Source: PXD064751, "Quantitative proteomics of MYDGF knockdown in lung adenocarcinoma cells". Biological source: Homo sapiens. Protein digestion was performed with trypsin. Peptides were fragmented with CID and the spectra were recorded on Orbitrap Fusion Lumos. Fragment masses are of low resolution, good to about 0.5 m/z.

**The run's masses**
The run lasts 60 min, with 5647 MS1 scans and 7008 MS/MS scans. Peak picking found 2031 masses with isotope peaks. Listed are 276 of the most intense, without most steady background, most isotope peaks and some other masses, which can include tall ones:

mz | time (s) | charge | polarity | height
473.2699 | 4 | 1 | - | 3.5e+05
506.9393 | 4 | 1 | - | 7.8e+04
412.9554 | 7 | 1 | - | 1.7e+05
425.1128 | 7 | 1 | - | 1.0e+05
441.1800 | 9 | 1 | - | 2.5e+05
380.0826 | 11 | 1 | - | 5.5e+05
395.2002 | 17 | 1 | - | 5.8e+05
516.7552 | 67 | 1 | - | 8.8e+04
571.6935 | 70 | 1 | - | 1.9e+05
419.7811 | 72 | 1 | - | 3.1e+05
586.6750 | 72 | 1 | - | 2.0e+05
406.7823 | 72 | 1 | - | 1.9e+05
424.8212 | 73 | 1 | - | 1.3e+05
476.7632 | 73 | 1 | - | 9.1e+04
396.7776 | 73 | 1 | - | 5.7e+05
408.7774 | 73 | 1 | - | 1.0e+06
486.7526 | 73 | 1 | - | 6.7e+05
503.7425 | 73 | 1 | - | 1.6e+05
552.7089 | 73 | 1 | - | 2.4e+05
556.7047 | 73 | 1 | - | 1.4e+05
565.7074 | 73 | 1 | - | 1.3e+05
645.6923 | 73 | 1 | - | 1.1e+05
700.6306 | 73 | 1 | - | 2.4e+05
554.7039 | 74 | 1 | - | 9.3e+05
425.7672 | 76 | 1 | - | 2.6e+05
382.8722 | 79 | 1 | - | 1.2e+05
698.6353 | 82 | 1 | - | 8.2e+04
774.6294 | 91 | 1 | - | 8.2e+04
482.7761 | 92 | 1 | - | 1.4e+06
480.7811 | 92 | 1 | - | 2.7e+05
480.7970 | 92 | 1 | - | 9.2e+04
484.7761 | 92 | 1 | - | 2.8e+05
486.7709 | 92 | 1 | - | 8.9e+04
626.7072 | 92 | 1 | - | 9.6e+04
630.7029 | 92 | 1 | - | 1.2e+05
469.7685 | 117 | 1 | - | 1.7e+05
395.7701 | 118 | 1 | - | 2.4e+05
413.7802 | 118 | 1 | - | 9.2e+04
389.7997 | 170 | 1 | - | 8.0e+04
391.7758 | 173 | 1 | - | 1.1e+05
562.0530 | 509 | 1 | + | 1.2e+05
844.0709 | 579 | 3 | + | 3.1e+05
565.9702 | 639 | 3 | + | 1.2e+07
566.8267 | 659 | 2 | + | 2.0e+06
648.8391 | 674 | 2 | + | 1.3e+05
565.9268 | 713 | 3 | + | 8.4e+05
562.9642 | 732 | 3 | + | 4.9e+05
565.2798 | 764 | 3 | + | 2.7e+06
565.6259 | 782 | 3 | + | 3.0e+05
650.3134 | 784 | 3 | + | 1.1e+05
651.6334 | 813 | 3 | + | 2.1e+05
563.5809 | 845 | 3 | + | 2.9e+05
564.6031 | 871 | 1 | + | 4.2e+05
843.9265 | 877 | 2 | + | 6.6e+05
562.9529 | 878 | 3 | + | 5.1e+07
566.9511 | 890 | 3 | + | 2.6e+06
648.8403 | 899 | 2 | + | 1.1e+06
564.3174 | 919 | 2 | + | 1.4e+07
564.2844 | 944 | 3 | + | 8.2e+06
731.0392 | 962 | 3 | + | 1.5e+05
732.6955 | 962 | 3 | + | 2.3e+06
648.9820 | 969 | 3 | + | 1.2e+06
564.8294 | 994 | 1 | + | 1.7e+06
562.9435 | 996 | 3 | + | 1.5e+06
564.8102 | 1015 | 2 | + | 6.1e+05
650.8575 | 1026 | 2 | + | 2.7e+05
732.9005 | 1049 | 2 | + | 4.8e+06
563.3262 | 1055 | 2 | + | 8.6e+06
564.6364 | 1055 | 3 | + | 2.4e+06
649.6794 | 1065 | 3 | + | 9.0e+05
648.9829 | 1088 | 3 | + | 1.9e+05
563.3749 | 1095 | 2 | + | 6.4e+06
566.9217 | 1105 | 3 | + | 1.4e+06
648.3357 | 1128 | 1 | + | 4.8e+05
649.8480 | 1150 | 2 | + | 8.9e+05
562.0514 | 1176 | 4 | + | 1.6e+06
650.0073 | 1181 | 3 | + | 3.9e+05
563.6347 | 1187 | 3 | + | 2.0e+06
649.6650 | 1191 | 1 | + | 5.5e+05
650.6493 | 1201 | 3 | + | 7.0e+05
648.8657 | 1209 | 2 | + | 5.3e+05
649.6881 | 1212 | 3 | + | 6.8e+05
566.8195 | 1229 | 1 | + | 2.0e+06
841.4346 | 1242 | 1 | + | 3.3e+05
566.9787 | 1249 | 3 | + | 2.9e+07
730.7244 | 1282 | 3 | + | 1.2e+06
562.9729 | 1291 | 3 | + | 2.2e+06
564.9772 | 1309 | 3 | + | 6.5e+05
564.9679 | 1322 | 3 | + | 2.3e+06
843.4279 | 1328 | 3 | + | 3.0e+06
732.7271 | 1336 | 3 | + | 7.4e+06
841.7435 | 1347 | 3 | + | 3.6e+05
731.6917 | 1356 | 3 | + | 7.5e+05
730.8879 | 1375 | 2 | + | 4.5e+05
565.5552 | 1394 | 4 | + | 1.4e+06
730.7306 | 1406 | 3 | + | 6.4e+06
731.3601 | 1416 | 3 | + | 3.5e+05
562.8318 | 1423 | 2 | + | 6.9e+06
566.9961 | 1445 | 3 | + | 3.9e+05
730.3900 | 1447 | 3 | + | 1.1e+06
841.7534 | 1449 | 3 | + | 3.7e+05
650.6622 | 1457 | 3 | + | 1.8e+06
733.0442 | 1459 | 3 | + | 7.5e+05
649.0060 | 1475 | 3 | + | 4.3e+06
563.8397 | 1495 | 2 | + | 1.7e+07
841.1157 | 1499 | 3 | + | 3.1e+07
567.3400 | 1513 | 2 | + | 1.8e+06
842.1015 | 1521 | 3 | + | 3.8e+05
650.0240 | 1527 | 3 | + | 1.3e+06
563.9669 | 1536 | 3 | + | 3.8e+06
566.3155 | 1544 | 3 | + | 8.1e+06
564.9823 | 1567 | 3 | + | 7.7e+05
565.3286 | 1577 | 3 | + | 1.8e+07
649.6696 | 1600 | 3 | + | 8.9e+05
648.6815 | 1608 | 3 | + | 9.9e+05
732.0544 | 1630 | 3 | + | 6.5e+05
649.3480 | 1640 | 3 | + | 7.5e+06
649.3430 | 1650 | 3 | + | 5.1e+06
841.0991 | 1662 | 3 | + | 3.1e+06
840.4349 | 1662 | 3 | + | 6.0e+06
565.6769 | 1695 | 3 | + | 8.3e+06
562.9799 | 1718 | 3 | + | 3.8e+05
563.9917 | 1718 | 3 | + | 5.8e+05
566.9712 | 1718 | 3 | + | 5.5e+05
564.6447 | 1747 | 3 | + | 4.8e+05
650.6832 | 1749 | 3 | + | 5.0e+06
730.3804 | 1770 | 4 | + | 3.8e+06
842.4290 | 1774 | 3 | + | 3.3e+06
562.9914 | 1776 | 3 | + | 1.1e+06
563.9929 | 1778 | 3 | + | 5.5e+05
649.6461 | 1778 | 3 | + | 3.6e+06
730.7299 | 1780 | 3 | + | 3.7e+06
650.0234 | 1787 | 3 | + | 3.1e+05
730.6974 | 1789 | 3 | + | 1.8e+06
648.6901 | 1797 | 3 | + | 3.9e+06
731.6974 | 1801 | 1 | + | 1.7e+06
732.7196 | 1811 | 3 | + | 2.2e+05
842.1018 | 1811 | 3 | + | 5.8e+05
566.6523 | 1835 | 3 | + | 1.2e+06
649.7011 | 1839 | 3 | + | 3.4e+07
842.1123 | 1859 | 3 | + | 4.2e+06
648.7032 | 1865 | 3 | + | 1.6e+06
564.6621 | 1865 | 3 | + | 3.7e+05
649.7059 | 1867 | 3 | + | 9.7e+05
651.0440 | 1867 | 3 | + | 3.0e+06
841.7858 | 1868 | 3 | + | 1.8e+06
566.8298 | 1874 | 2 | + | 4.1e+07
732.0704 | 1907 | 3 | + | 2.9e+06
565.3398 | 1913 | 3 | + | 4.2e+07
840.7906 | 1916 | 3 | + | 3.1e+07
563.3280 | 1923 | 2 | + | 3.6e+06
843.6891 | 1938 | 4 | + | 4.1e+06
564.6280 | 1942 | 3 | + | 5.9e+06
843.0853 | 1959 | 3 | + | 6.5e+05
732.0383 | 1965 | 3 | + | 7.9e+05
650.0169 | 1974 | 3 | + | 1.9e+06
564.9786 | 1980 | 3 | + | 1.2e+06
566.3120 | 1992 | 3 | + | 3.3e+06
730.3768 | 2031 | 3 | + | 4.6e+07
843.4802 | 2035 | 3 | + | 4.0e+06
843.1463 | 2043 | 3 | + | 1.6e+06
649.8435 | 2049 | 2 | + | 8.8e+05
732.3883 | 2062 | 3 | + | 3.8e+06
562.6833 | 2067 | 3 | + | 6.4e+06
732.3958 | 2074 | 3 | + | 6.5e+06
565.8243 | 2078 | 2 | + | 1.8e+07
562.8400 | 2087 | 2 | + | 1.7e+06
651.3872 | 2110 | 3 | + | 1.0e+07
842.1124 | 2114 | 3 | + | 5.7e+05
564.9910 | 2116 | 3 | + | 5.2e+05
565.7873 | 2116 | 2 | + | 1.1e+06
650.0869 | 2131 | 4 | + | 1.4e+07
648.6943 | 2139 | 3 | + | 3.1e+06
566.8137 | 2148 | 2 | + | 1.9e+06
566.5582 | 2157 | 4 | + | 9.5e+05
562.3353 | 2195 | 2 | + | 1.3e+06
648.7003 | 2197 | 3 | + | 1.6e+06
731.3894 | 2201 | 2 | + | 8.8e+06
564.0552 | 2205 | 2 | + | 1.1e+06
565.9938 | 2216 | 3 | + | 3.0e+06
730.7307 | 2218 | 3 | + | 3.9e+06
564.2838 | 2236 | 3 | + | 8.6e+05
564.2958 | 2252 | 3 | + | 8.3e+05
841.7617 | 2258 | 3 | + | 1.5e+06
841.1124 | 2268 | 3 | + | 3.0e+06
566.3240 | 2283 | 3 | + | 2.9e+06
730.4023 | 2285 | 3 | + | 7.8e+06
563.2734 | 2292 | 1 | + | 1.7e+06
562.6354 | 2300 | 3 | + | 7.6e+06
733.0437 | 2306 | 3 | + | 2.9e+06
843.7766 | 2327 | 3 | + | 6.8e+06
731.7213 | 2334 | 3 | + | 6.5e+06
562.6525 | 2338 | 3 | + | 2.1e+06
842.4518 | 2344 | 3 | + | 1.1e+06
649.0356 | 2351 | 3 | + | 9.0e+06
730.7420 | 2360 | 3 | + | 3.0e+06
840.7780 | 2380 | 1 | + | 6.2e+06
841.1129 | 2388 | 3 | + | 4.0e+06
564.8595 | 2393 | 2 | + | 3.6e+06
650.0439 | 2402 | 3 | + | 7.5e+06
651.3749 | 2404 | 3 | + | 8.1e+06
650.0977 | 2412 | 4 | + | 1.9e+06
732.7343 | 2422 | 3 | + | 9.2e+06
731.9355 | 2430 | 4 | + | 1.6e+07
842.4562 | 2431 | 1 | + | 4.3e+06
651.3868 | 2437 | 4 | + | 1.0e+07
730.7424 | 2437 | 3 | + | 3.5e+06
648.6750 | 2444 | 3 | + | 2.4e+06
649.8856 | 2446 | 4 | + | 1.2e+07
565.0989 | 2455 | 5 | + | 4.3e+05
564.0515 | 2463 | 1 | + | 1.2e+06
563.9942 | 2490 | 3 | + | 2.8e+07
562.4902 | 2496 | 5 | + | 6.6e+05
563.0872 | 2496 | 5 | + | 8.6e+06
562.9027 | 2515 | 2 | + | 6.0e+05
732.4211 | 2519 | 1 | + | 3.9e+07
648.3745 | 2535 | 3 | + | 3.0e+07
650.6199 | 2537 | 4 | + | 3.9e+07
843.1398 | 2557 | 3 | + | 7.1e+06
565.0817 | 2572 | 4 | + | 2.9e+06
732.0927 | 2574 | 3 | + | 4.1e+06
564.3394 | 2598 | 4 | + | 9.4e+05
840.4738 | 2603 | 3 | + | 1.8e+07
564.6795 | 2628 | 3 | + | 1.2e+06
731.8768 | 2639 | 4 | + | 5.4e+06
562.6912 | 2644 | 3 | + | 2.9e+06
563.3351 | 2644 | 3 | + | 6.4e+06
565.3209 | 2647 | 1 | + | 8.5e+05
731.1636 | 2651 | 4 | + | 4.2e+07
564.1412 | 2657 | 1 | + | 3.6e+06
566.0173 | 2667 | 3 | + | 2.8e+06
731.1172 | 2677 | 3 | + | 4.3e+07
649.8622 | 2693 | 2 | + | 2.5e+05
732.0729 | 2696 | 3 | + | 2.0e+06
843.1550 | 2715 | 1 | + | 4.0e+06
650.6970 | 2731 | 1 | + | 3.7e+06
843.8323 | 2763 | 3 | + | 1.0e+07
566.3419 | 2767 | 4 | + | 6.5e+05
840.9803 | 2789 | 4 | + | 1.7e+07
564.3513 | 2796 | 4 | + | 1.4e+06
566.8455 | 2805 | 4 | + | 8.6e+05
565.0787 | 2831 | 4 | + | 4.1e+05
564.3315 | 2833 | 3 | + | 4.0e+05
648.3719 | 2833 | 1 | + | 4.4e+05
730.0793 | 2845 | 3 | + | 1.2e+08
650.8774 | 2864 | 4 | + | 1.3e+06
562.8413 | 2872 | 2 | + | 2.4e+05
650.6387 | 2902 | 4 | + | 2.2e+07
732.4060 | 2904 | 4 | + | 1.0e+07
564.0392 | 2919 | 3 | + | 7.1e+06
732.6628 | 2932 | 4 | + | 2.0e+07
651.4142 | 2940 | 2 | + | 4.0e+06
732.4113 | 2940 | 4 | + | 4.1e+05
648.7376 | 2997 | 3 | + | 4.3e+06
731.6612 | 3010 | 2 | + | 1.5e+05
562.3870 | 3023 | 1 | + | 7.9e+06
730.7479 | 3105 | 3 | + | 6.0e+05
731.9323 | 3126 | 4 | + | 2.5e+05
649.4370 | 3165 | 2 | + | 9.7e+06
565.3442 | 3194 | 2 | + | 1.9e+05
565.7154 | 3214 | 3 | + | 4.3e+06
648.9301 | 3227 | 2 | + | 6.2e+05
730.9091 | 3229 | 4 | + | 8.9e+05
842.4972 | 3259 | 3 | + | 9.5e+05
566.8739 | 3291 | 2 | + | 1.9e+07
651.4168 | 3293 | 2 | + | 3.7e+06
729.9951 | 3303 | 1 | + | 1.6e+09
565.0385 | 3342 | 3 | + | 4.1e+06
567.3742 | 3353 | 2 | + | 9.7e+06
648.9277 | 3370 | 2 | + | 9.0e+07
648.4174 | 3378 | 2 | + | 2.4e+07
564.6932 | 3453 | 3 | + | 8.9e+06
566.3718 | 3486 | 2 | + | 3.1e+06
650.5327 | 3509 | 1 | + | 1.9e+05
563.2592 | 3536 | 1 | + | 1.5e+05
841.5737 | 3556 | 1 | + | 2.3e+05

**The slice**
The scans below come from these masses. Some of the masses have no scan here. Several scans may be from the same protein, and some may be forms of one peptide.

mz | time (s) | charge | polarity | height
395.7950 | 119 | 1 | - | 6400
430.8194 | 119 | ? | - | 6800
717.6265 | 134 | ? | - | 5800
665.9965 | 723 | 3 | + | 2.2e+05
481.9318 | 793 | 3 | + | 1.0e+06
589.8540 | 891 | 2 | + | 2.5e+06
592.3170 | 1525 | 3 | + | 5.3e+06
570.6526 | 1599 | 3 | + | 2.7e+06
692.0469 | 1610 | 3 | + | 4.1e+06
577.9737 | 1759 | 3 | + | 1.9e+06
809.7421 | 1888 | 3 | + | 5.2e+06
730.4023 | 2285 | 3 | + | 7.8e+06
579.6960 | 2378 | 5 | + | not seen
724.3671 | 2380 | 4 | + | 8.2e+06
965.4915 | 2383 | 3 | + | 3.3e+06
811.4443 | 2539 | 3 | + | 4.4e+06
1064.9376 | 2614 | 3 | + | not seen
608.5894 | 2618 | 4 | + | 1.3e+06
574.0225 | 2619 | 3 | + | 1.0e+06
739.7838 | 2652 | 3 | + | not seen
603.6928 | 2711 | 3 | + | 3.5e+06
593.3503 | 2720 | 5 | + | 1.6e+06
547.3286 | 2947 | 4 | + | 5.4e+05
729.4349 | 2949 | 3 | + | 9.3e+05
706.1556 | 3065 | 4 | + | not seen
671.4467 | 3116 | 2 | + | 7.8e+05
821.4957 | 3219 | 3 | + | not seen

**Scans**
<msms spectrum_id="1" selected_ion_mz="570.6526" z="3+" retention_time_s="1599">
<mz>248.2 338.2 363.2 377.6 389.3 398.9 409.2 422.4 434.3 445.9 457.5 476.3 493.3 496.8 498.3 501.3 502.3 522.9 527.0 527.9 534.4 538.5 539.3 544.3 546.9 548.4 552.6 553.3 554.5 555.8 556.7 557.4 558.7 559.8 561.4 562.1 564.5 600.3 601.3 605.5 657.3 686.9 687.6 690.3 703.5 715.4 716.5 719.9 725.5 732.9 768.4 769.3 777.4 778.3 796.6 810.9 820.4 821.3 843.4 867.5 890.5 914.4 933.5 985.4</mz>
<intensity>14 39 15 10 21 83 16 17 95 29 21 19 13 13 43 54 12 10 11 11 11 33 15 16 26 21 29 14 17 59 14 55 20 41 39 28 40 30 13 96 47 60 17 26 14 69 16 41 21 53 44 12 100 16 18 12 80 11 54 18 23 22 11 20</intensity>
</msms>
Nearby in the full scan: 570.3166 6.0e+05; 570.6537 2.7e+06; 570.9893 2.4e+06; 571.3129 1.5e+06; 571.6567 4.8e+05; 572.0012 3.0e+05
Potential peptides:
* [+229.1629]-TILPAAAQDVYYR, 0.99
From: Dolichyl-diphosphooligosaccharide--protein glycosyltransferase subunit 1 (RPN1, P04843)
What each peak is: [(338.2, "y2"), (398.9, "b6++"), (422.4, "y6++"), (434.3, "b7++"), (493.3, "y8++"), (498.3, "b8++"), (501.3, "y3"), (502.3, "y3 isotope"), (546.9, "b9-H2O++"), (555.8, "b9++"), (557.4, "b3"), (600.3, "y4"), (601.3, "y4 isotope"), (605.5, "b10++"), (686.9, "b11++"), (690.3, "y12++"), (715.4, "y5"), (716.5, "y5 isotope"), (725.5, "b5"), (768.4, "b12++"), (796.6, "b6"), (843.4, "y6"), (867.5, "b7"), (914.4, "y7"), (985.4, "y8")]

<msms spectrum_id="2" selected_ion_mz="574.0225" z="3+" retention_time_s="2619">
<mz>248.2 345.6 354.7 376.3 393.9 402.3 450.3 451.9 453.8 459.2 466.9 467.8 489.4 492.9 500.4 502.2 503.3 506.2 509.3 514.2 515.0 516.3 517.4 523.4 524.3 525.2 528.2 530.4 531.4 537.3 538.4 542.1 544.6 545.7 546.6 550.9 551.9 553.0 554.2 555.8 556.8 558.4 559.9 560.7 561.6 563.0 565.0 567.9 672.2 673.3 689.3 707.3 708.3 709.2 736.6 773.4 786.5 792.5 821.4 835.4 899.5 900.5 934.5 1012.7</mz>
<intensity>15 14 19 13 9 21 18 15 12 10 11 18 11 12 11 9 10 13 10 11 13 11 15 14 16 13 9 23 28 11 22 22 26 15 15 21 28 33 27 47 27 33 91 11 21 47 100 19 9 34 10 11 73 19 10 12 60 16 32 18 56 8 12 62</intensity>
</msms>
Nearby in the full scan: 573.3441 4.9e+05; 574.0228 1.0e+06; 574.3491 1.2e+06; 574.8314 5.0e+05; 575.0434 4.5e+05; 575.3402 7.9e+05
Potential peptides:
* [+229.1629]-LTATGILLHPWLR, 0.99
From: Tribbles homolog 3 (TRIB3, Q96RU7)
What each peak is: [(354.7, "y5++"), (393.9, "b6++"), (450.3, "b7++"), (467.8, "y7++"), (524.3, "y8++"), (553.0, "y9++"), (673.3, "b5"), (689.3, "y12++"), (708.3, "y5"), (709.2, "y5 isotope"), (773.4, "b12++"), (786.5, "b6"), (821.4, "y6"), (899.5, "b7"), (900.5, "b7 isotope"), (934.5, "y7"), (1012.7, "b8")]

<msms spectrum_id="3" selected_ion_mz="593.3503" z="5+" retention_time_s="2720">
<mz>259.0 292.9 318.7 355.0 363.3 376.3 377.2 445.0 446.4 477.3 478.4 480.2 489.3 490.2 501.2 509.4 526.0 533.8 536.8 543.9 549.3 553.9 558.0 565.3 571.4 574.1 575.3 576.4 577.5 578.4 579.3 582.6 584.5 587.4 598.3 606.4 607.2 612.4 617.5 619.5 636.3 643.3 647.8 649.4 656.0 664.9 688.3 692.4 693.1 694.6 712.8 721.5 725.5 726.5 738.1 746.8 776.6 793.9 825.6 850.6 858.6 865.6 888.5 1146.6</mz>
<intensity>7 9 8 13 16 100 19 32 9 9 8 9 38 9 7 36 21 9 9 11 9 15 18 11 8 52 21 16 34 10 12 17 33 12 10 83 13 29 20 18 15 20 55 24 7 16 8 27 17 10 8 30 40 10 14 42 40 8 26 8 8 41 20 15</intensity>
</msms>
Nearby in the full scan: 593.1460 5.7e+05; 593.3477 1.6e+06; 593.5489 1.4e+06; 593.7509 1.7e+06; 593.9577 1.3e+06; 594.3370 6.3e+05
Potential peptides:
* [+229.1629]-VLVALYEEPEK[+229.1629]PNSALDFLK[+229.1629], 0.99
From: c-Myc-binding protein (MYCBP, Q99417)
What each peak is: [(318.7, "y3++"), (376.3, "y1"), (377.2, "y1 isotope"), (445.0, "b6++"), (489.3, "y2"), (490.2, "y2 isotope"), (509.4, "b7++"), (574.1, "y11+++"), (606.4, "y12+++"), (612.4, "b4"), (617.5, "y9++"), (636.3, "y3"), (725.5, "b5"), (726.5, "b5 isotope"), (746.8, "y15+++"), (865.6, "b11++"), (888.5, "b6"), (1146.6, "b8")]

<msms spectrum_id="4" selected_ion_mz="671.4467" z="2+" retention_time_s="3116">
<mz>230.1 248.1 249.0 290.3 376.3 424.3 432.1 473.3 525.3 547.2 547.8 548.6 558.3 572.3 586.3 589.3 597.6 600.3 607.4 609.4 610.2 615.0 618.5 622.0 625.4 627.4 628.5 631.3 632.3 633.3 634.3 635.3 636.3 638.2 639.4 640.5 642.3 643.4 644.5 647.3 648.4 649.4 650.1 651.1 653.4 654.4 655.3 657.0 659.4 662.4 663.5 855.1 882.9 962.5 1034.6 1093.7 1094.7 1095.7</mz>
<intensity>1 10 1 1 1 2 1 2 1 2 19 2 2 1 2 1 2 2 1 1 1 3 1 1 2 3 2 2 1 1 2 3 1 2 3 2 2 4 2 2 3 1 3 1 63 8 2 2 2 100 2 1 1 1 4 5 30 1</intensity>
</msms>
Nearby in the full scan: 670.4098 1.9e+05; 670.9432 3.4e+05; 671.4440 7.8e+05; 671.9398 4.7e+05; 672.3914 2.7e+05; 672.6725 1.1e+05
Potential peptides: unknown

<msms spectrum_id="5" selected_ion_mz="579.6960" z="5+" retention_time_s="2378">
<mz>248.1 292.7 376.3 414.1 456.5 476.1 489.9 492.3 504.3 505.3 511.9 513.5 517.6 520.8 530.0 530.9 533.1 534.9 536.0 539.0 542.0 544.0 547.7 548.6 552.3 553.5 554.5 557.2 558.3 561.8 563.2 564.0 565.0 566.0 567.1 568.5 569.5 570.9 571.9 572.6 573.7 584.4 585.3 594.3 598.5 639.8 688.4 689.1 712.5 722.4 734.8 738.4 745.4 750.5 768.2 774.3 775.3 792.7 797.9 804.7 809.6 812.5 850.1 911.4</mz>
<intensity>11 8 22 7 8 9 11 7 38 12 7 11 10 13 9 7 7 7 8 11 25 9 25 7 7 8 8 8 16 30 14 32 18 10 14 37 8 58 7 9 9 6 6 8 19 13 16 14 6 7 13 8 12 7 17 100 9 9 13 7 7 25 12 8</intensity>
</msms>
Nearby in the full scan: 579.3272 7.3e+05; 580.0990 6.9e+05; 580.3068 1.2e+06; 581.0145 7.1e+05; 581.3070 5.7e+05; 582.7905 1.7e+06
Potential peptides:
* [+229.1629]-ILQEYVEHQVDDAM[+15.9949]M[+15.9949]ANAAQK[+229.1629], 0.90
From: Asparagine synthetase [glutamine-hydrolyzing] (ASNS, P08243)
What each peak is: [(376.3, "y1"), (456.5, "b2"), (489.9, "y7++"), (504.3, "y2"), (505.3, "y2 isotope"), (558.3, "y3-NH3"), (584.4, "b3"), (734.8, "b10++"), (792.7, "b11++"), (850.1, "b12++")]

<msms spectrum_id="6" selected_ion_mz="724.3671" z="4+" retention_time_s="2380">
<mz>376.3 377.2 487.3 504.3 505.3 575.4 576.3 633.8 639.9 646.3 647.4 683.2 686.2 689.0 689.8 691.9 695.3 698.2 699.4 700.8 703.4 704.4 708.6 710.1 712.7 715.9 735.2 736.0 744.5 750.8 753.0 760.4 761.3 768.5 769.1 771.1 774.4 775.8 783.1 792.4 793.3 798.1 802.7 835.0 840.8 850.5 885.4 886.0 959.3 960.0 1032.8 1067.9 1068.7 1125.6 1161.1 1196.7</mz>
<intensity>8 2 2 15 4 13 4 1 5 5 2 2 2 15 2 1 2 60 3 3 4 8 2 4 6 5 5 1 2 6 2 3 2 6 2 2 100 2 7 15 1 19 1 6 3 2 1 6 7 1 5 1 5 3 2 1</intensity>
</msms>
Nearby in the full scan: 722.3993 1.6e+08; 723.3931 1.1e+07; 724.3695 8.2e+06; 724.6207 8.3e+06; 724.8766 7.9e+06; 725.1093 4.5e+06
Same neutral mass as scan 5, in a different charge state and at about the same time. Shared peaks include that scan's b10++, b11++, y1 and y2.
Potential peptides:
* [+229.1629]-ILQEYVEHQVDDAM[+15.9949]M[+15.9949]ANAAQK[+229.1629], 0.99
From: Asparagine synthetase [glutamine-hydrolyzing] (ASNS, P08243)
What each peak is: [(376.3, "y1"), (377.2, "y1 isotope"), (504.3, "y2"), (505.3, "y2 isotope"), (575.4, "y3"), (576.3, "y3 isotope"), (646.3, "y4"), (647.4, "y4 isotope"), (735.2, "b10++"), (760.4, "y5"), (761.3, "y5 isotope"), (792.4, "b11++"), (959.3, "b14++"), (1032.8, "b15++"), (1125.6, "y8")]

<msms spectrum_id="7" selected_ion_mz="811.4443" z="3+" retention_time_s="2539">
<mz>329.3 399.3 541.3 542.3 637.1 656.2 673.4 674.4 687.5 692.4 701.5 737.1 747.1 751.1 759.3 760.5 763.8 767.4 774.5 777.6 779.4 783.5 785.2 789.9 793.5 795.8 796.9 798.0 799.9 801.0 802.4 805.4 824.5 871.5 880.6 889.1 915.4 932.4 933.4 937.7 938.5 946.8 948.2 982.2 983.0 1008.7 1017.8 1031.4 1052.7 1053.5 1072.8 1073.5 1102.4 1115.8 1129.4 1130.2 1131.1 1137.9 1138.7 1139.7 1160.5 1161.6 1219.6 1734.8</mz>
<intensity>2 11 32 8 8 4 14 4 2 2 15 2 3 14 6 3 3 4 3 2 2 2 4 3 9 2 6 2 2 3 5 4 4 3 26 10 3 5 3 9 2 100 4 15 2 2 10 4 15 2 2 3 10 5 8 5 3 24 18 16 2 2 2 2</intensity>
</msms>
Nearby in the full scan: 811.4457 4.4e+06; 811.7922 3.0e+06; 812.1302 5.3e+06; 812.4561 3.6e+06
Potential peptides:
* [+229.1629]-VTQDELK[+229.1629]EVFEDAAE[-18.0106]IR, 0.85
From: Nucleolin (NCL, P19338)
What each peak is: [(329.3, "b1"), (399.3, "y3"), (541.3, "y5"), (542.3, "y5 isotope"), (637.1, "b7++"), (673.4, "b4"), (674.4, "b4 isotope"), (701.5, "b8++"), (751.1, "b9++"), (767.4, "y7-H2O"), (802.4, "b5"), (824.5, "b10++"), (871.5, "y13-H2O++"), (880.6, "y13++"), (889.1, "b11++"), (915.4, "b6"), (932.4, "y8"), (933.4, "y8 isotope"), (937.7, "b12-H2O++ or y14++"), (946.8, "b12++"), (982.2, "b13++"), (1008.7, "b14-H2O++"), (1017.8, "b14++"), (1031.4, "y9"), (1052.7, "y16++"), (1160.5, "y10"), (1161.6, "y10 isotope")]

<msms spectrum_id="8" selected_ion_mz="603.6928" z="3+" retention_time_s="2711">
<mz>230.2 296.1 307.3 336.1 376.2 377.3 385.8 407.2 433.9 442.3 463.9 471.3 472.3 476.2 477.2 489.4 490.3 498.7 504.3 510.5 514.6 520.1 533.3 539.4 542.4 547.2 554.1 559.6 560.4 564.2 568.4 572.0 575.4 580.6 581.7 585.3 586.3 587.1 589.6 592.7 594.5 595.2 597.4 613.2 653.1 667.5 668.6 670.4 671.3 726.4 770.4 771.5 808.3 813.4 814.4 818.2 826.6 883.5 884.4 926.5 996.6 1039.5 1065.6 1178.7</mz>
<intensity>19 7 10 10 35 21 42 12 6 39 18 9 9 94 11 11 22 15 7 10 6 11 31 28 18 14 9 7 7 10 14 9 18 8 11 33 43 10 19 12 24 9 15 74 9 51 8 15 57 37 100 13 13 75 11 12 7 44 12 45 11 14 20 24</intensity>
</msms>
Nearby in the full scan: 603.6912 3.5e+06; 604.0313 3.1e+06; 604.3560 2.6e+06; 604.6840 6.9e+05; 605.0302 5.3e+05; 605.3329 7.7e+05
Potential peptides:
* [+229.1629]-AGIEAVLLSLHPGFR, 0.99
From: GDP-D-glucose phosphorylase 1 (GDPGP1, Q6ZNW5)
What each peak is: [(307.3, "y5++"), (385.8, "b6++"), (407.2, "y7++"), (442.3, "b7++"), (463.9, "y8++"), (471.3, "b3"), (476.2, "y4"), (477.2, "y4 isotope"), (498.7, "b8++"), (520.1, "y9++"), (533.3, "b9-H2O++"), (542.4, "b9++"), (613.2, "y5"), (667.5, "b11++"), (671.3, "b5"), (726.4, "y6"), (770.4, "b6"), (771.5, "b6 isotope"), (813.4, "y7"), (814.4, "y7 isotope"), (818.2, "b14++"), (883.5, "b7"), (884.4, "b7 isotope"), (926.5, "y8"), (996.6, "b8"), (1039.5, "y9"), (1065.6, "b9-H2O"), (1178.7, "b10-H2O")]

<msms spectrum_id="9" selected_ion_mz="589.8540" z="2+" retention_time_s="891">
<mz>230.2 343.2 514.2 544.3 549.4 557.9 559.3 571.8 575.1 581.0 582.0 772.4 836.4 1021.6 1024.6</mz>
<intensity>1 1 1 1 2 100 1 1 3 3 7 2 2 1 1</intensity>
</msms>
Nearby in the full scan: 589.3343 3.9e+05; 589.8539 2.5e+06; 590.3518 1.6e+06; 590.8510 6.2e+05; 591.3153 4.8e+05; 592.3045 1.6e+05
Potential peptides:
* [+229.1629]-INM[+15.9949]AGAK[+229.1629], 0.45
* [+229.1629]-LNM[+15.9949]AGAK[+229.1629], 0.45
The I/L forms fit the peaks equally well.
From: Polyunsaturated fatty acid lipoxygenase ALOX15 (ALOX15, P16050) (or a close relative)
What each peak is under the best match: [(575.1, "y4"), (581.0, "p-H2O++")]

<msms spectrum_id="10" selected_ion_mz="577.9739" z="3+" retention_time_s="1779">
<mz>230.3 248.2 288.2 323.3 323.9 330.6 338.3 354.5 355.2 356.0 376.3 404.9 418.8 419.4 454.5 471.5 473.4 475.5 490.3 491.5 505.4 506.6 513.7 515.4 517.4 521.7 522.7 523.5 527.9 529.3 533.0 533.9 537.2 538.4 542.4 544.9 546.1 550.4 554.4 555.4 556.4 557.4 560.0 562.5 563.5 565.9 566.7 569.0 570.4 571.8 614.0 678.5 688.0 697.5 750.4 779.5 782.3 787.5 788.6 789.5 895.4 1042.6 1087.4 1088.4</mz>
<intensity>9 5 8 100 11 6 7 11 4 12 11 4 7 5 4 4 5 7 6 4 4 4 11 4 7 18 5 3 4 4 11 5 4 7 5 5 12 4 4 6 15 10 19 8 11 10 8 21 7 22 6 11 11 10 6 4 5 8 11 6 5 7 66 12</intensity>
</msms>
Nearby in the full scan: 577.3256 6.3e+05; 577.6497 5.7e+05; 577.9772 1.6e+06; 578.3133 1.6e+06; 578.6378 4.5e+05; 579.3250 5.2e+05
Potential peptides: not identified

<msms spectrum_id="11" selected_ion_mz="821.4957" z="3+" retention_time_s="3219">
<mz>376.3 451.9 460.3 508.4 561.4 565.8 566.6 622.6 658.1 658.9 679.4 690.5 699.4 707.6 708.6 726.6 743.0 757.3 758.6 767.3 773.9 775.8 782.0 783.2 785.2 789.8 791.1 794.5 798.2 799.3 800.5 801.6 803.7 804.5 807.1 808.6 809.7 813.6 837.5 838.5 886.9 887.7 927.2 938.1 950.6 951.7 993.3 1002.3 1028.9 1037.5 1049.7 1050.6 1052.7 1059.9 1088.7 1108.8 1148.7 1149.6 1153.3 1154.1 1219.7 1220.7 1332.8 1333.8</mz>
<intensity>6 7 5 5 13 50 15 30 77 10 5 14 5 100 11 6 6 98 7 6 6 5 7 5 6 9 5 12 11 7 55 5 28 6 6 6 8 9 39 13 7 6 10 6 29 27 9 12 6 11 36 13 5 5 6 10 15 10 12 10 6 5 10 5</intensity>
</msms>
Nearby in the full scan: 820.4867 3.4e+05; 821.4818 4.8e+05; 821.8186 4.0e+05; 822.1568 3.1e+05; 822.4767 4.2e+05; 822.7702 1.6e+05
Potential peptides:
* [+229.1629]-DK[+229.1629]TVLDLAVVLFETATLR, 0.99
From: Endoplasmin (HSP90B1, P14625)
What each peak is: [(451.9, "b4++"), (460.3, "y4"), (508.4, "b5++"), (561.4, "y5"), (565.8, "b6++ or y10-H2O++"), (622.6, "b7++"), (658.1, "b8++"), (690.5, "y6"), (707.6, "b9++"), (757.3, "b10++"), (813.6, "b11++"), (837.5, "y7"), (838.5, "y7 isotope"), (950.6, "y8"), (993.3, "b14-H2O++"), (1002.3, "b14++"), (1049.7, "y9"), (1050.6, "y9 isotope"), (1059.9, "y17++"), (1148.7, "y10"), (1149.6, "y10 isotope"), (1219.7, "y11"), (1220.7, "y11 isotope"), (1332.8, "y12"), (1333.8, "y12 isotope")]

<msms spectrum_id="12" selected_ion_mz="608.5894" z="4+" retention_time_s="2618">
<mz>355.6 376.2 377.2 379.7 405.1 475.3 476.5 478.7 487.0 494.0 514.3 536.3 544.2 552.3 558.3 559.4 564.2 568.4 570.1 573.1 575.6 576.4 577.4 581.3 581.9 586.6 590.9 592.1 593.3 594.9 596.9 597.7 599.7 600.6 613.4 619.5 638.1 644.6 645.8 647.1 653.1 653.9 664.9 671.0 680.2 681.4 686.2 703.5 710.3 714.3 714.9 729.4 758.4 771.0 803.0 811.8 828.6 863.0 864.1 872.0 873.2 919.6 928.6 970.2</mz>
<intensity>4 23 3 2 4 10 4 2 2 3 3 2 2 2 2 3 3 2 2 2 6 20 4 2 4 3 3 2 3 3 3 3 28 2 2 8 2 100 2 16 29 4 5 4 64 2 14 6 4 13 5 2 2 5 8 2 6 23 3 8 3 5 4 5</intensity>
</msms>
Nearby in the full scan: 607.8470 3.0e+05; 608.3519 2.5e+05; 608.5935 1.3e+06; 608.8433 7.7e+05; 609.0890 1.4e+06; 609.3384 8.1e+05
Potential peptides:
* [+229.1629]-FVD[-18.0106]HVFDEQVIDSLTVK[+229.1629], 0.85
From: Dolichyl-diphosphooligosaccharide--protein glycosyltransferase subunit 1 (RPN1, P04843)
What each peak is: [(376.2, "y1"), (475.3, "y2"), (476.5, "y2 isotope"), (552.3, "y8++"), (558.3, "y3-H2O"), (576.4, "y3"), (577.4, "y3 isotope"), (653.1, "y15+++"), (710.3, "b4"), (714.3, "b10++"), (803.0, "y12-H2O++"), (863.0, "b13-H2O++")]

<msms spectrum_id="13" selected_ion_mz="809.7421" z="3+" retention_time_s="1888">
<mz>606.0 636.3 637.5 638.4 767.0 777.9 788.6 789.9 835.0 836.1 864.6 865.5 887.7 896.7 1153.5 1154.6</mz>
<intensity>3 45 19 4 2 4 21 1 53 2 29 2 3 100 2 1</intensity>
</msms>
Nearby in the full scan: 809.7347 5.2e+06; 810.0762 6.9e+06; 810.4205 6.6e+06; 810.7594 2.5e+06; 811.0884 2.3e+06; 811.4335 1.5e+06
Potential peptides:
* [+229.1629]-AEALM[+15.9949]RELDEEGSDPPLPGR, 0.60
From: Protein cholesin (CHLSN, Q9BRJ6), if the peptide is right
What each peak is: [(636.3, "y6"), (637.5, "y6 isotope"), (767.0, "b11++"), (896.7, "b14++"), (1153.5, "y11"), (1154.6, "y11 isotope")]

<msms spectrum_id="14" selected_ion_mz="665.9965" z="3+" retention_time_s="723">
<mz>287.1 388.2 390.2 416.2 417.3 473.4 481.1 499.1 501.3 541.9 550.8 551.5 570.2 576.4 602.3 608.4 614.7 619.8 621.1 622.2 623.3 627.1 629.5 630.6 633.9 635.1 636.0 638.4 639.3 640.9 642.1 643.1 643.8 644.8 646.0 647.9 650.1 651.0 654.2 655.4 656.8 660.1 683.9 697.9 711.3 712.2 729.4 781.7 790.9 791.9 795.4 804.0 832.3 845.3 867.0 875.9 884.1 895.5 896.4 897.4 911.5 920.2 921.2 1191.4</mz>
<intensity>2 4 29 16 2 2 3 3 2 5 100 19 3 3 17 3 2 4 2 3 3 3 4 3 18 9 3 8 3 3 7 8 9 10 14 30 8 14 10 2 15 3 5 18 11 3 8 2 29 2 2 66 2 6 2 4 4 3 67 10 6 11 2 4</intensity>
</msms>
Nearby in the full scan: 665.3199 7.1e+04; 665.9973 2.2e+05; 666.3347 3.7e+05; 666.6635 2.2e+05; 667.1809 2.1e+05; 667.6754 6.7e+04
Potential peptides:
* [+229.1629]-GEPGPNDVRGGEPDGSAR, 0.99
From: La-related protein 1 (LARP1, Q6PKG0)
What each peak is: [(287.1, "b1"), (388.2, "a2"), (390.2, "y4"), (416.2, "b2"), (417.3, "b2 isotope"), (501.3, "y10++"), (550.8, "y11++"), (570.2, "b4"), (576.4, "b9++"), (602.3, "y6"), (608.4, "y12++"), (656.8, "y13-NH3++ or y13-H2O++"), (697.9, "b12++"), (790.9, "y16++"), (804.0, "b14++"), (845.3, "y9"), (875.9, "b16++"), (896.4, "b7"), (897.4, "b7 isotope"), (911.5, "b17++")]

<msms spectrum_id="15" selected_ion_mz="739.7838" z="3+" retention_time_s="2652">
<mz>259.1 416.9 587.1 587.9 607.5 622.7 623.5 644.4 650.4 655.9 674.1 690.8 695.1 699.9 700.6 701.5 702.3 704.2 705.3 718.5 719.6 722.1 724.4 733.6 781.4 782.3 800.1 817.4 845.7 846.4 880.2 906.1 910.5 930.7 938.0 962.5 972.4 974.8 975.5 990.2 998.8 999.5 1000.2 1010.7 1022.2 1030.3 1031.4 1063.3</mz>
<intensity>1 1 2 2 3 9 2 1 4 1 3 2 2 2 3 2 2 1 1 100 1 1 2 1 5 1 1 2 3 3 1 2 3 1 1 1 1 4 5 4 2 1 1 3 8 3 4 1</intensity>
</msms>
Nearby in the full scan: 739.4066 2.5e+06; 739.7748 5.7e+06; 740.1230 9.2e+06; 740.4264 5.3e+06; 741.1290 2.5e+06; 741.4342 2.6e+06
Potential peptides:
* [+229.1629]-LTLM[+15.9949]EEVLLLGLK[+229.1629]DR, 0.90
From: Golgi phosphoprotein 3 (GOLPH3, Q9H4A6)
What each peak is: [(1022.2, "b14++")]

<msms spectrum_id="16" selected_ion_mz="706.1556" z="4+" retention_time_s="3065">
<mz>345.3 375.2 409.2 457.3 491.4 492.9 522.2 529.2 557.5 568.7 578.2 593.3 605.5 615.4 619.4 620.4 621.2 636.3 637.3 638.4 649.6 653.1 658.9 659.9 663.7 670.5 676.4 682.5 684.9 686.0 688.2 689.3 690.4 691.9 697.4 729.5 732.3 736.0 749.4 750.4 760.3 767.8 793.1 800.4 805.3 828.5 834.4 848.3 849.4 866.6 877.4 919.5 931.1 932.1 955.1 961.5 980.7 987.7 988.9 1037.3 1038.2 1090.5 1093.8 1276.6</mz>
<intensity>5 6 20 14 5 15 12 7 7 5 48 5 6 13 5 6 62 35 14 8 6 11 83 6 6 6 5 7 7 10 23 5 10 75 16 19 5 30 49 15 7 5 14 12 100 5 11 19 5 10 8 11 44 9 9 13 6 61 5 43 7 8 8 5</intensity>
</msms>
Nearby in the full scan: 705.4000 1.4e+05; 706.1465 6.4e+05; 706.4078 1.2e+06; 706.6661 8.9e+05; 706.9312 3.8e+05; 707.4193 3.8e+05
Potential peptides:
* [+229.1629]-SILEQLAEK[+229.1629]NFELVINLSM[+15.9949]R, 0.99
From: Multifunctional protein CAD (CAD, P27708)
What each peak is: [(375.2, "y6++"), (409.2, "y3"), (457.3, "b6++"), (492.9, "b7++"), (522.2, "y4"), (619.4, "y10++"), (636.3, "y5"), (637.3, "y5 isotope"), (676.4, "y11++"), (732.3, "y6-NH3"), (736.0, "b9++"), (749.4, "y6"), (750.4, "y6 isotope"), (793.1, "b10++"), (800.4, "b5"), (848.3, "y7"), (849.4, "y7 isotope"), (866.6, "b11++"), (919.5, "y13++"), (931.1, "b12++"), (955.1, "y14++"), (961.5, "y8"), (987.7, "b13++"), (1037.3, "b14++"), (1090.5, "y9"), (1093.8, "b15++")]

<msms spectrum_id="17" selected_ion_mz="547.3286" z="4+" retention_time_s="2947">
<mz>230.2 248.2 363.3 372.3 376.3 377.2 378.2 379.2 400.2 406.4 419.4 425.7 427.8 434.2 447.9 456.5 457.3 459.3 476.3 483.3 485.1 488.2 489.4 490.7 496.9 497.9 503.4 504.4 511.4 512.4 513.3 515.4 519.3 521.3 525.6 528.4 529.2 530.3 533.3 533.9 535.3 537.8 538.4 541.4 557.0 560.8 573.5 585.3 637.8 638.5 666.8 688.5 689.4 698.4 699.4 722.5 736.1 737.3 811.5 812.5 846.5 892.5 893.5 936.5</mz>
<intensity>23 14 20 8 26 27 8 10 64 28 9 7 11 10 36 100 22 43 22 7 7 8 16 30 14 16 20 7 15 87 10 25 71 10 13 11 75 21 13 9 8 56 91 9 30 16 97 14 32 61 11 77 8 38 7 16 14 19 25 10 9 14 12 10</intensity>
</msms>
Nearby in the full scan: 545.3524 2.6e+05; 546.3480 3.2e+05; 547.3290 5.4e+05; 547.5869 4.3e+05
Potential peptides:
* [+229.1629]-IIELLTEAYGEVHIK[+229.1629], 0.99
From: Amyloid-beta A4 precursor protein-binding family A member 3 (APBA3, O96018)
What each peak is: [(363.3, "y4++"), (376.3, "y1"), (425.7, "y9+++"), (427.8, "y5++"), (456.5, "b2 or y6++"), (459.3, "y10+++"), (489.4, "y2"), (512.4, "b7-H2O++"), (521.3, "b7++"), (537.8, "y7++"), (557.0, "b8++"), (573.5, "y8++"), (585.3, "b3"), (637.8, "y9++"), (638.5, "b9++"), (666.8, "b10++"), (688.5, "y10++"), (698.4, "b4"), (699.4, "b4 isotope"), (811.5, "b5"), (812.5, "b5 isotope")]

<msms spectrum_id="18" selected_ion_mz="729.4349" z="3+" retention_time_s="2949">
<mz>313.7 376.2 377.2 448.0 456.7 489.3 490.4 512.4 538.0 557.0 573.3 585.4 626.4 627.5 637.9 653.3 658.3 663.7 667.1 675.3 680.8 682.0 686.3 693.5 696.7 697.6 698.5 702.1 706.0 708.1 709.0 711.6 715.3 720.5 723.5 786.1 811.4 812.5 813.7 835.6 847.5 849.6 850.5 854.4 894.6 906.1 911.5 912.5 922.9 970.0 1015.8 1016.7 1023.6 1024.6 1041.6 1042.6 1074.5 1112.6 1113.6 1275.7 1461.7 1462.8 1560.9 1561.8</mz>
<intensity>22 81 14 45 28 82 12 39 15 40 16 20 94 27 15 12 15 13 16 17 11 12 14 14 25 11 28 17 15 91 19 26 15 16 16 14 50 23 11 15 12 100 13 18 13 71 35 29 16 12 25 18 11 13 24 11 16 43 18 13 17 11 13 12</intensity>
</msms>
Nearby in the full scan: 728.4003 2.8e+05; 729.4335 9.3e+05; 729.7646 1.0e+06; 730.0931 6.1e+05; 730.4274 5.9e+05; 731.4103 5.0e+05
Same neutral mass as scan 17, in a different charge state and at about the same time. Shared peaks include that scan's b5, b8++, b10++, y1, y2, y7++, y8++ and y9++.
Potential peptides:
* [+229.1629]-IIELLTEAYGEVHIK[+229.1629], 0.99
From: Amyloid-beta A4 precursor protein-binding family A member 3 (APBA3, O96018)
What each peak is: [(313.7, "y3++"), (376.2, "y1"), (377.2, "y1 isotope"), (489.3, "y2"), (490.4, "y2 isotope"), (512.4, "b7-H2O++"), (538.0, "y7++"), (557.0, "b8++"), (573.3, "y8++"), (585.4, "b3"), (626.4, "y3"), (627.5, "y3 isotope"), (637.9, "y9++"), (667.1, "b10++"), (698.5, "b4"), (723.5, "p-H2O+++"), (811.4, "b5"), (812.5, "b5 isotope"), (849.6, "b13++"), (854.4, "y5"), (894.6, "b6-H2O or y6-NH3"), (906.1, "b14++"), (911.5, "y6"), (922.9, "y14++"), (1023.6, "b7-H2O"), (1041.6, "b7"), (1042.6, "b7 isotope"), (1074.5, "y7"), (1112.6, "b8"), (1113.6, "b8 isotope"), (1275.7, "b9"), (1461.7, "b11"), (1462.8, "b11 isotope"), (1560.9, "b12"), (1561.8, "b12 isotope")]

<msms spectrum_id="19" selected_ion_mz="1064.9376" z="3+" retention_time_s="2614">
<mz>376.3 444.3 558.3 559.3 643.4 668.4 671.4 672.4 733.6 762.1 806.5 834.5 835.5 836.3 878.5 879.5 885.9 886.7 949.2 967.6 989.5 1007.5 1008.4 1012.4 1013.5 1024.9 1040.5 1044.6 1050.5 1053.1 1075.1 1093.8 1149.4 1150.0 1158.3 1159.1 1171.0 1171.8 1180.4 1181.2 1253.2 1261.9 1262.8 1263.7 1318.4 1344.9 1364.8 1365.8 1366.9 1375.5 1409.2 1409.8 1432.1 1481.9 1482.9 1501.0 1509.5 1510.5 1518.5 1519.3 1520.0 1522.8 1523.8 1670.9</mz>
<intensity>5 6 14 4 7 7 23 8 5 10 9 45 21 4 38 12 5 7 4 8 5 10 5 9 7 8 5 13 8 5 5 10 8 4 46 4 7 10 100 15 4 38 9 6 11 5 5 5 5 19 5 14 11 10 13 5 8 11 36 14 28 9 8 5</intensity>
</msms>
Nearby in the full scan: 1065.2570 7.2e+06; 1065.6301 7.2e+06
Potential peptides:
* [+229.1629]-TINLYPLTNYTFGTK[+229.1629]EPLYEK[+229.1629], 0.99
From: Cleavage and polyadenylation specificity factor subunit 5 (NUDT21, O43809)
What each peak is: [(376.3, "y1"), (444.3, "b2"), (558.3, "b3"), (559.3, "b3 isotope"), (643.4, "a4"), (668.4, "y3"), (671.4, "b4"), (672.4, "b4 isotope"), (733.6, "y8++"), (762.1, "y9++"), (806.5, "a5"), (834.5, "b5"), (878.5, "y5"), (879.5, "y5 isotope"), (885.9, "y11++"), (967.6, "y12++"), (989.5, "y6-H2O"), (1007.5, "y6"), (1008.4, "y6 isotope"), (1024.9, "y13++"), (1044.6, "b7"), (1075.1, "y14++"), (1093.8, "b15++"), (1149.4, "b16-H2O++"), (1158.3, "b16++"), (1180.4, "y16++"), (1261.9, "y17++"), (1318.4, "y18++"), (1344.9, "b19++"), (1364.8, "y7"), (1365.8, "y7 isotope"), (1375.5, "y19++"), (1409.2, "b20++"), (1432.1, "y20++"), (1522.8, "y9"), (1670.9, "b12")]

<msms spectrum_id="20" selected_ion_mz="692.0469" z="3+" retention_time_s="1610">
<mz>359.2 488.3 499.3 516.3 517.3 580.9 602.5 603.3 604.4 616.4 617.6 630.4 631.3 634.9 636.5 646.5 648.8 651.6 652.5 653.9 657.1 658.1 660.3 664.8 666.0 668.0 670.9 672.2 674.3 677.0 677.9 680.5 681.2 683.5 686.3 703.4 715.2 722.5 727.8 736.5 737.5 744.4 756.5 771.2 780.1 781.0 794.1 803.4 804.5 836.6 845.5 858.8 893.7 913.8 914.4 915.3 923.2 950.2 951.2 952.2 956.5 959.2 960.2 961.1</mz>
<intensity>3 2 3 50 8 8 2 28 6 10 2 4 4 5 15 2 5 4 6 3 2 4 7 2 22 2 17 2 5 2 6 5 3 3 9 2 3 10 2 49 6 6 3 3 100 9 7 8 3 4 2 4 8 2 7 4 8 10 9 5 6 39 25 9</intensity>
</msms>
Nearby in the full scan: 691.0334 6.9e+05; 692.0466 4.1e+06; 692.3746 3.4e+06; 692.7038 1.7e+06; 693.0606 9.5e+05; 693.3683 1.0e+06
Potential peptides:
* [+229.1629]-EEDAEK[+229.1629]AVIDLNNR, 0.99
From: Splicing factor U2AF 35 kDa subunit (U2AF1, Q01081)
What each peak is: [(359.2, "b1"), (488.3, "b2"), (516.3, "y4"), (517.3, "y4 isotope"), (603.3, "b3"), (604.4, "b3 isotope"), (616.4, "b7++"), (631.3, "y5"), (636.5, "y9++"), (666.0, "b8++"), (674.3, "b4"), (686.3, "p-H2O+++"), (722.5, "b9++"), (736.5, "y11++"), (744.4, "y6"), (780.1, "b10++"), (803.4, "b5"), (804.5, "b5 isotope"), (914.4, "y8"), (915.3, "y8 isotope")]

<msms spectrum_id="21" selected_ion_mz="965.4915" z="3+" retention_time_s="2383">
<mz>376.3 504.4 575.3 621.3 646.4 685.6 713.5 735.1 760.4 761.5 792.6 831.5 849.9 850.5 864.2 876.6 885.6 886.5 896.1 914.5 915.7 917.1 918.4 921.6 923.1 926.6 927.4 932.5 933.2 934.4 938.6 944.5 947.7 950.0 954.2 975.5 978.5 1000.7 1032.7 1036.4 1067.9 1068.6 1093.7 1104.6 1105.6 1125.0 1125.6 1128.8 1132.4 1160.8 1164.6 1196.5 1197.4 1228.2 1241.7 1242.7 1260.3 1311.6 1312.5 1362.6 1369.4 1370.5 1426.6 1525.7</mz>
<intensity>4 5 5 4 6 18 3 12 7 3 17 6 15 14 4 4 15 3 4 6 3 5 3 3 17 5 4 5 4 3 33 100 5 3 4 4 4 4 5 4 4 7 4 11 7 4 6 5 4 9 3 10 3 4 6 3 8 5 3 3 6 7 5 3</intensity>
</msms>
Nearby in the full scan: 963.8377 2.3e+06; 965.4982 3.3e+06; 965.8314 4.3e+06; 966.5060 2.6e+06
The same neutral mass as scan 5, in a different charge state and at about the same time. Shared peaks include that scan's b10++, b11++, b12++, y1 and y2.
Potential peptides:
* [+229.1629]-ILQEYVEHQVDDAM[+15.9949]M[+15.9949]ANAAQK[+229.1629], 0.99
From: Asparagine synthetase [glutamine-hydrolyzing] (ASNS, P08243)
What each peak is: [(376.3, "y1"), (504.4, "y2"), (575.3, "y3"), (646.4, "y4"), (685.6, "b9++"), (713.5, "b4"), (735.1, "b10++"), (760.4, "y5"), (761.5, "y5 isotope"), (792.6, "b11++"), (831.5, "y6"), (849.9, "b12++"), (885.6, "b13++"), (896.1, "y14++"), (975.5, "b6"), (978.5, "y7"), (1032.7, "b15++"), (1104.6, "b7"), (1105.6, "b7 isotope"), (1125.0, "b17++"), (1125.6, "y8"), (1160.8, "b18++"), (1196.5, "y9 or b19++"), (1241.7, "b8"), (1242.7, "b8 isotope"), (1311.6, "y10"), (1312.5, "y10 isotope"), (1426.6, "y11"), (1525.7, "y12")]

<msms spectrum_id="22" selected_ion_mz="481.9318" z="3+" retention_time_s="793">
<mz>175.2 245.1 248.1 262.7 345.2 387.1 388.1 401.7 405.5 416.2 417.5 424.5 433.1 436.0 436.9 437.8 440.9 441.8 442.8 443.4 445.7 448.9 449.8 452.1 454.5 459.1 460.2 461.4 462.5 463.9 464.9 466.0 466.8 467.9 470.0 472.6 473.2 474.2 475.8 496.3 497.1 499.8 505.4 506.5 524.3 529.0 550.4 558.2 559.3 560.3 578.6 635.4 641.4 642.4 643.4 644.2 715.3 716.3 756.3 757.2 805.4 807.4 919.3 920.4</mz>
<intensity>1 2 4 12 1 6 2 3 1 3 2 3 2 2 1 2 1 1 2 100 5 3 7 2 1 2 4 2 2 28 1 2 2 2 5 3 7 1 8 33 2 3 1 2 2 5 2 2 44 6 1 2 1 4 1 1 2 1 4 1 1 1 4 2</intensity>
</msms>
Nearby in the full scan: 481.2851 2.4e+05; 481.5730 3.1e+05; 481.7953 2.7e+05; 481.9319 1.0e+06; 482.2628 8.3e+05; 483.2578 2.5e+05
Potential peptides:
* [+42.0106]-MRGLHPWHVLR, 0.30
* [+229.1629]-DVDSRPEIQR, 0.15
The evidence is split between these peptides.
From: Isoform 2 of Sugar transporter SWEET1 (SLC50A1, Q9BRV3-2), if the peptide is right
What each peak is under the best match: [(262.7, "y4++"), (463.9, "y7-H2O++"), (475.8, "p-H2O+++"), (524.3, "y4"), (635.4, "b10++")]

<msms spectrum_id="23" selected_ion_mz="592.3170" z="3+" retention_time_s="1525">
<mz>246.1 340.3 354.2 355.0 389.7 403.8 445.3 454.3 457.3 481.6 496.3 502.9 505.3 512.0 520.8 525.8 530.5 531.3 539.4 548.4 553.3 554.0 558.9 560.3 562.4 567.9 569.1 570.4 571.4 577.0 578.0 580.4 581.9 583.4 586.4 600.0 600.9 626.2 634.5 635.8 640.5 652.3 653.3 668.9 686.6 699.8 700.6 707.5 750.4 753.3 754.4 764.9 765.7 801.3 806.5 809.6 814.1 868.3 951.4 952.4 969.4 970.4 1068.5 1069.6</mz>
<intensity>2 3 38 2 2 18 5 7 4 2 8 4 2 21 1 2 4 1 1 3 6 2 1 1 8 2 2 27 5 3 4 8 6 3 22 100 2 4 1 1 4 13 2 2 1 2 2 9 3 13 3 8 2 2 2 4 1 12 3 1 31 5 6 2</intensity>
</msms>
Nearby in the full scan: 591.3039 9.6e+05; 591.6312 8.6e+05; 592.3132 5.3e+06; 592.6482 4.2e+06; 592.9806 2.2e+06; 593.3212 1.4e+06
Potential peptides:
* [+229.1629]-NLLHVTDTGVGM[+31.9898]TR, 0.90
From: Endoplasmin (HSP90B1, P14625)
What each peak is: [(354.2, "b4++"), (403.8, "b5++"), (454.3, "b6++"), (457.3, "b2"), (496.3, "y4"), (502.9, "b7-H2O++"), (512.0, "b7++"), (525.8, "y10-H2O++"), (562.4, "b8++"), (570.4, "b3"), (571.4, "b3 isotope"), (581.9, "b9-H2O++"), (586.4, "p-H2O+++"), (640.5, "b10++"), (652.3, "y6"), (653.3, "y6 isotope"), (707.5, "b4"), (750.4, "b12++"), (753.3, "y7"), (754.4, "y7 isotope"), (868.3, "y8"), (969.4, "y9"), (970.4, "y9 isotope"), (1068.5, "y10"), (1069.6, "y10 isotope")]

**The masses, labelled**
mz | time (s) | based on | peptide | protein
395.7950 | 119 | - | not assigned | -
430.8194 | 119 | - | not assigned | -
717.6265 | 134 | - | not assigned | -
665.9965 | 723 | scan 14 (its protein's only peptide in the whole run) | [+229.1629]-GEPGPNDVRGGEPDGSAR | LARP1 (rests on one peptide)
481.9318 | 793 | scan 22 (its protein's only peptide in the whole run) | [+42.0106]-MRGLHPWHVLR (only a guess) | SLC50A1, if the peptide is right (rests on one peptide)
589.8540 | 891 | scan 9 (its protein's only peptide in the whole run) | [+229.1629]-INM[+15.9949]AGAK[+229.1629] (I or L uncertain) | ALOX15 (or a close relative) (rests on one peptide)
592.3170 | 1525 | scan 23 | [+229.1629]-NLLHVTDTGVGM[+31.9898]TR | HSP90B1
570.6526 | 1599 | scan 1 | [+229.1629]-TILPAAAQDVYYR | RPN1
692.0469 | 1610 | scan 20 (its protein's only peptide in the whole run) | [+229.1629]-EEDAEK[+229.1629]AVIDLNNR | U2AF1 (rests on one peptide)
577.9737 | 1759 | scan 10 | not assigned | -
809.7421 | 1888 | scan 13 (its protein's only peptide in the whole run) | [+229.1629]-AEALM[+15.9949]RELDEEGSDPPLPGR (uncertain) | CHLSN, if the peptide is right (rests on one peptide)
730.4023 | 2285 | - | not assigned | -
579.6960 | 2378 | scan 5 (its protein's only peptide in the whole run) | [+229.1629]-ILQEYVEHQVDDAM[+15.9949]M[+15.9949]ANAAQK[+229.1629] | ASNS (rests on one peptide)
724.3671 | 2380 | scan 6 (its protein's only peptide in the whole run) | [+229.1629]-ILQEYVEHQVDDAM[+15.9949]M[+15.9949]ANAAQK[+229.1629] | ASNS (rests on one peptide)
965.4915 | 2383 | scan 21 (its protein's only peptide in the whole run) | [+229.1629]-ILQEYVEHQVDDAM[+15.9949]M[+15.9949]ANAAQK[+229.1629] | ASNS (rests on one peptide)
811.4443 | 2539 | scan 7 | [+229.1629]-VTQDELK[+229.1629]EVFEDAAE[-18.0106]IR | NCL
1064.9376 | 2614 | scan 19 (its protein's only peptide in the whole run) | [+229.1629]-TINLYPLTNYTFGTK[+229.1629]EPLYEK[+229.1629] | NUDT21 (rests on one peptide)
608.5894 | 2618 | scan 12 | [+229.1629]-FVD[-18.0106]HVFDEQVIDSLTVK[+229.1629] | RPN1
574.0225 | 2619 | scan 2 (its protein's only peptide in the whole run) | [+229.1629]-LTATGILLHPWLR | TRIB3 (rests on one peptide)
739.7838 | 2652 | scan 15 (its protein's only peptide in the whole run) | [+229.1629]-LTLM[+15.9949]EEVLLLGLK[+229.1629]DR | GOLPH3 (rests on one peptide)
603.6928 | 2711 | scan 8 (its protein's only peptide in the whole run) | [+229.1629]-AGIEAVLLSLHPGFR | GDPGP1 (rests on one peptide)
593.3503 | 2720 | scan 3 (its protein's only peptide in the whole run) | [+229.1629]-VLVALYEEPEK[+229.1629]PNSALDFLK[+229.1629] | MYCBP (rests on one peptide)
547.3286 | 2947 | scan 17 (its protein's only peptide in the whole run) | [+229.1629]-IIELLTEAYGEVHIK[+229.1629] | APBA3 (rests on one peptide)
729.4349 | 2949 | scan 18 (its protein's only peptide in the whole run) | [+229.1629]-IIELLTEAYGEVHIK[+229.1629] | APBA3 (rests on one peptide)
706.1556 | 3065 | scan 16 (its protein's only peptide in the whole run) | [+229.1629]-SILEQLAEK[+229.1629]NFELVINLSM[+15.9949]R | CAD (rests on one peptide)
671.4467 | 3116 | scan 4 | not assigned | -
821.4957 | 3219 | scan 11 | [+229.1629]-DK[+229.1629]TVLDLAVVLFETATLR | HSP90B1

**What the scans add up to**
- Scans 1 and 12: 2 peptides of Dolichyl-diphosphooligosaccharide--protein glycosyltransferase subunit 1 (RPN1, P04843). These scans cover residues 282-294 and 355-371 of its 607 residues.
- Scans 11 and 23: 2 peptides of Endoplasmin (HSP90B1, P14625). These scans cover residues 143-156 and 707-724 of its 803 residues.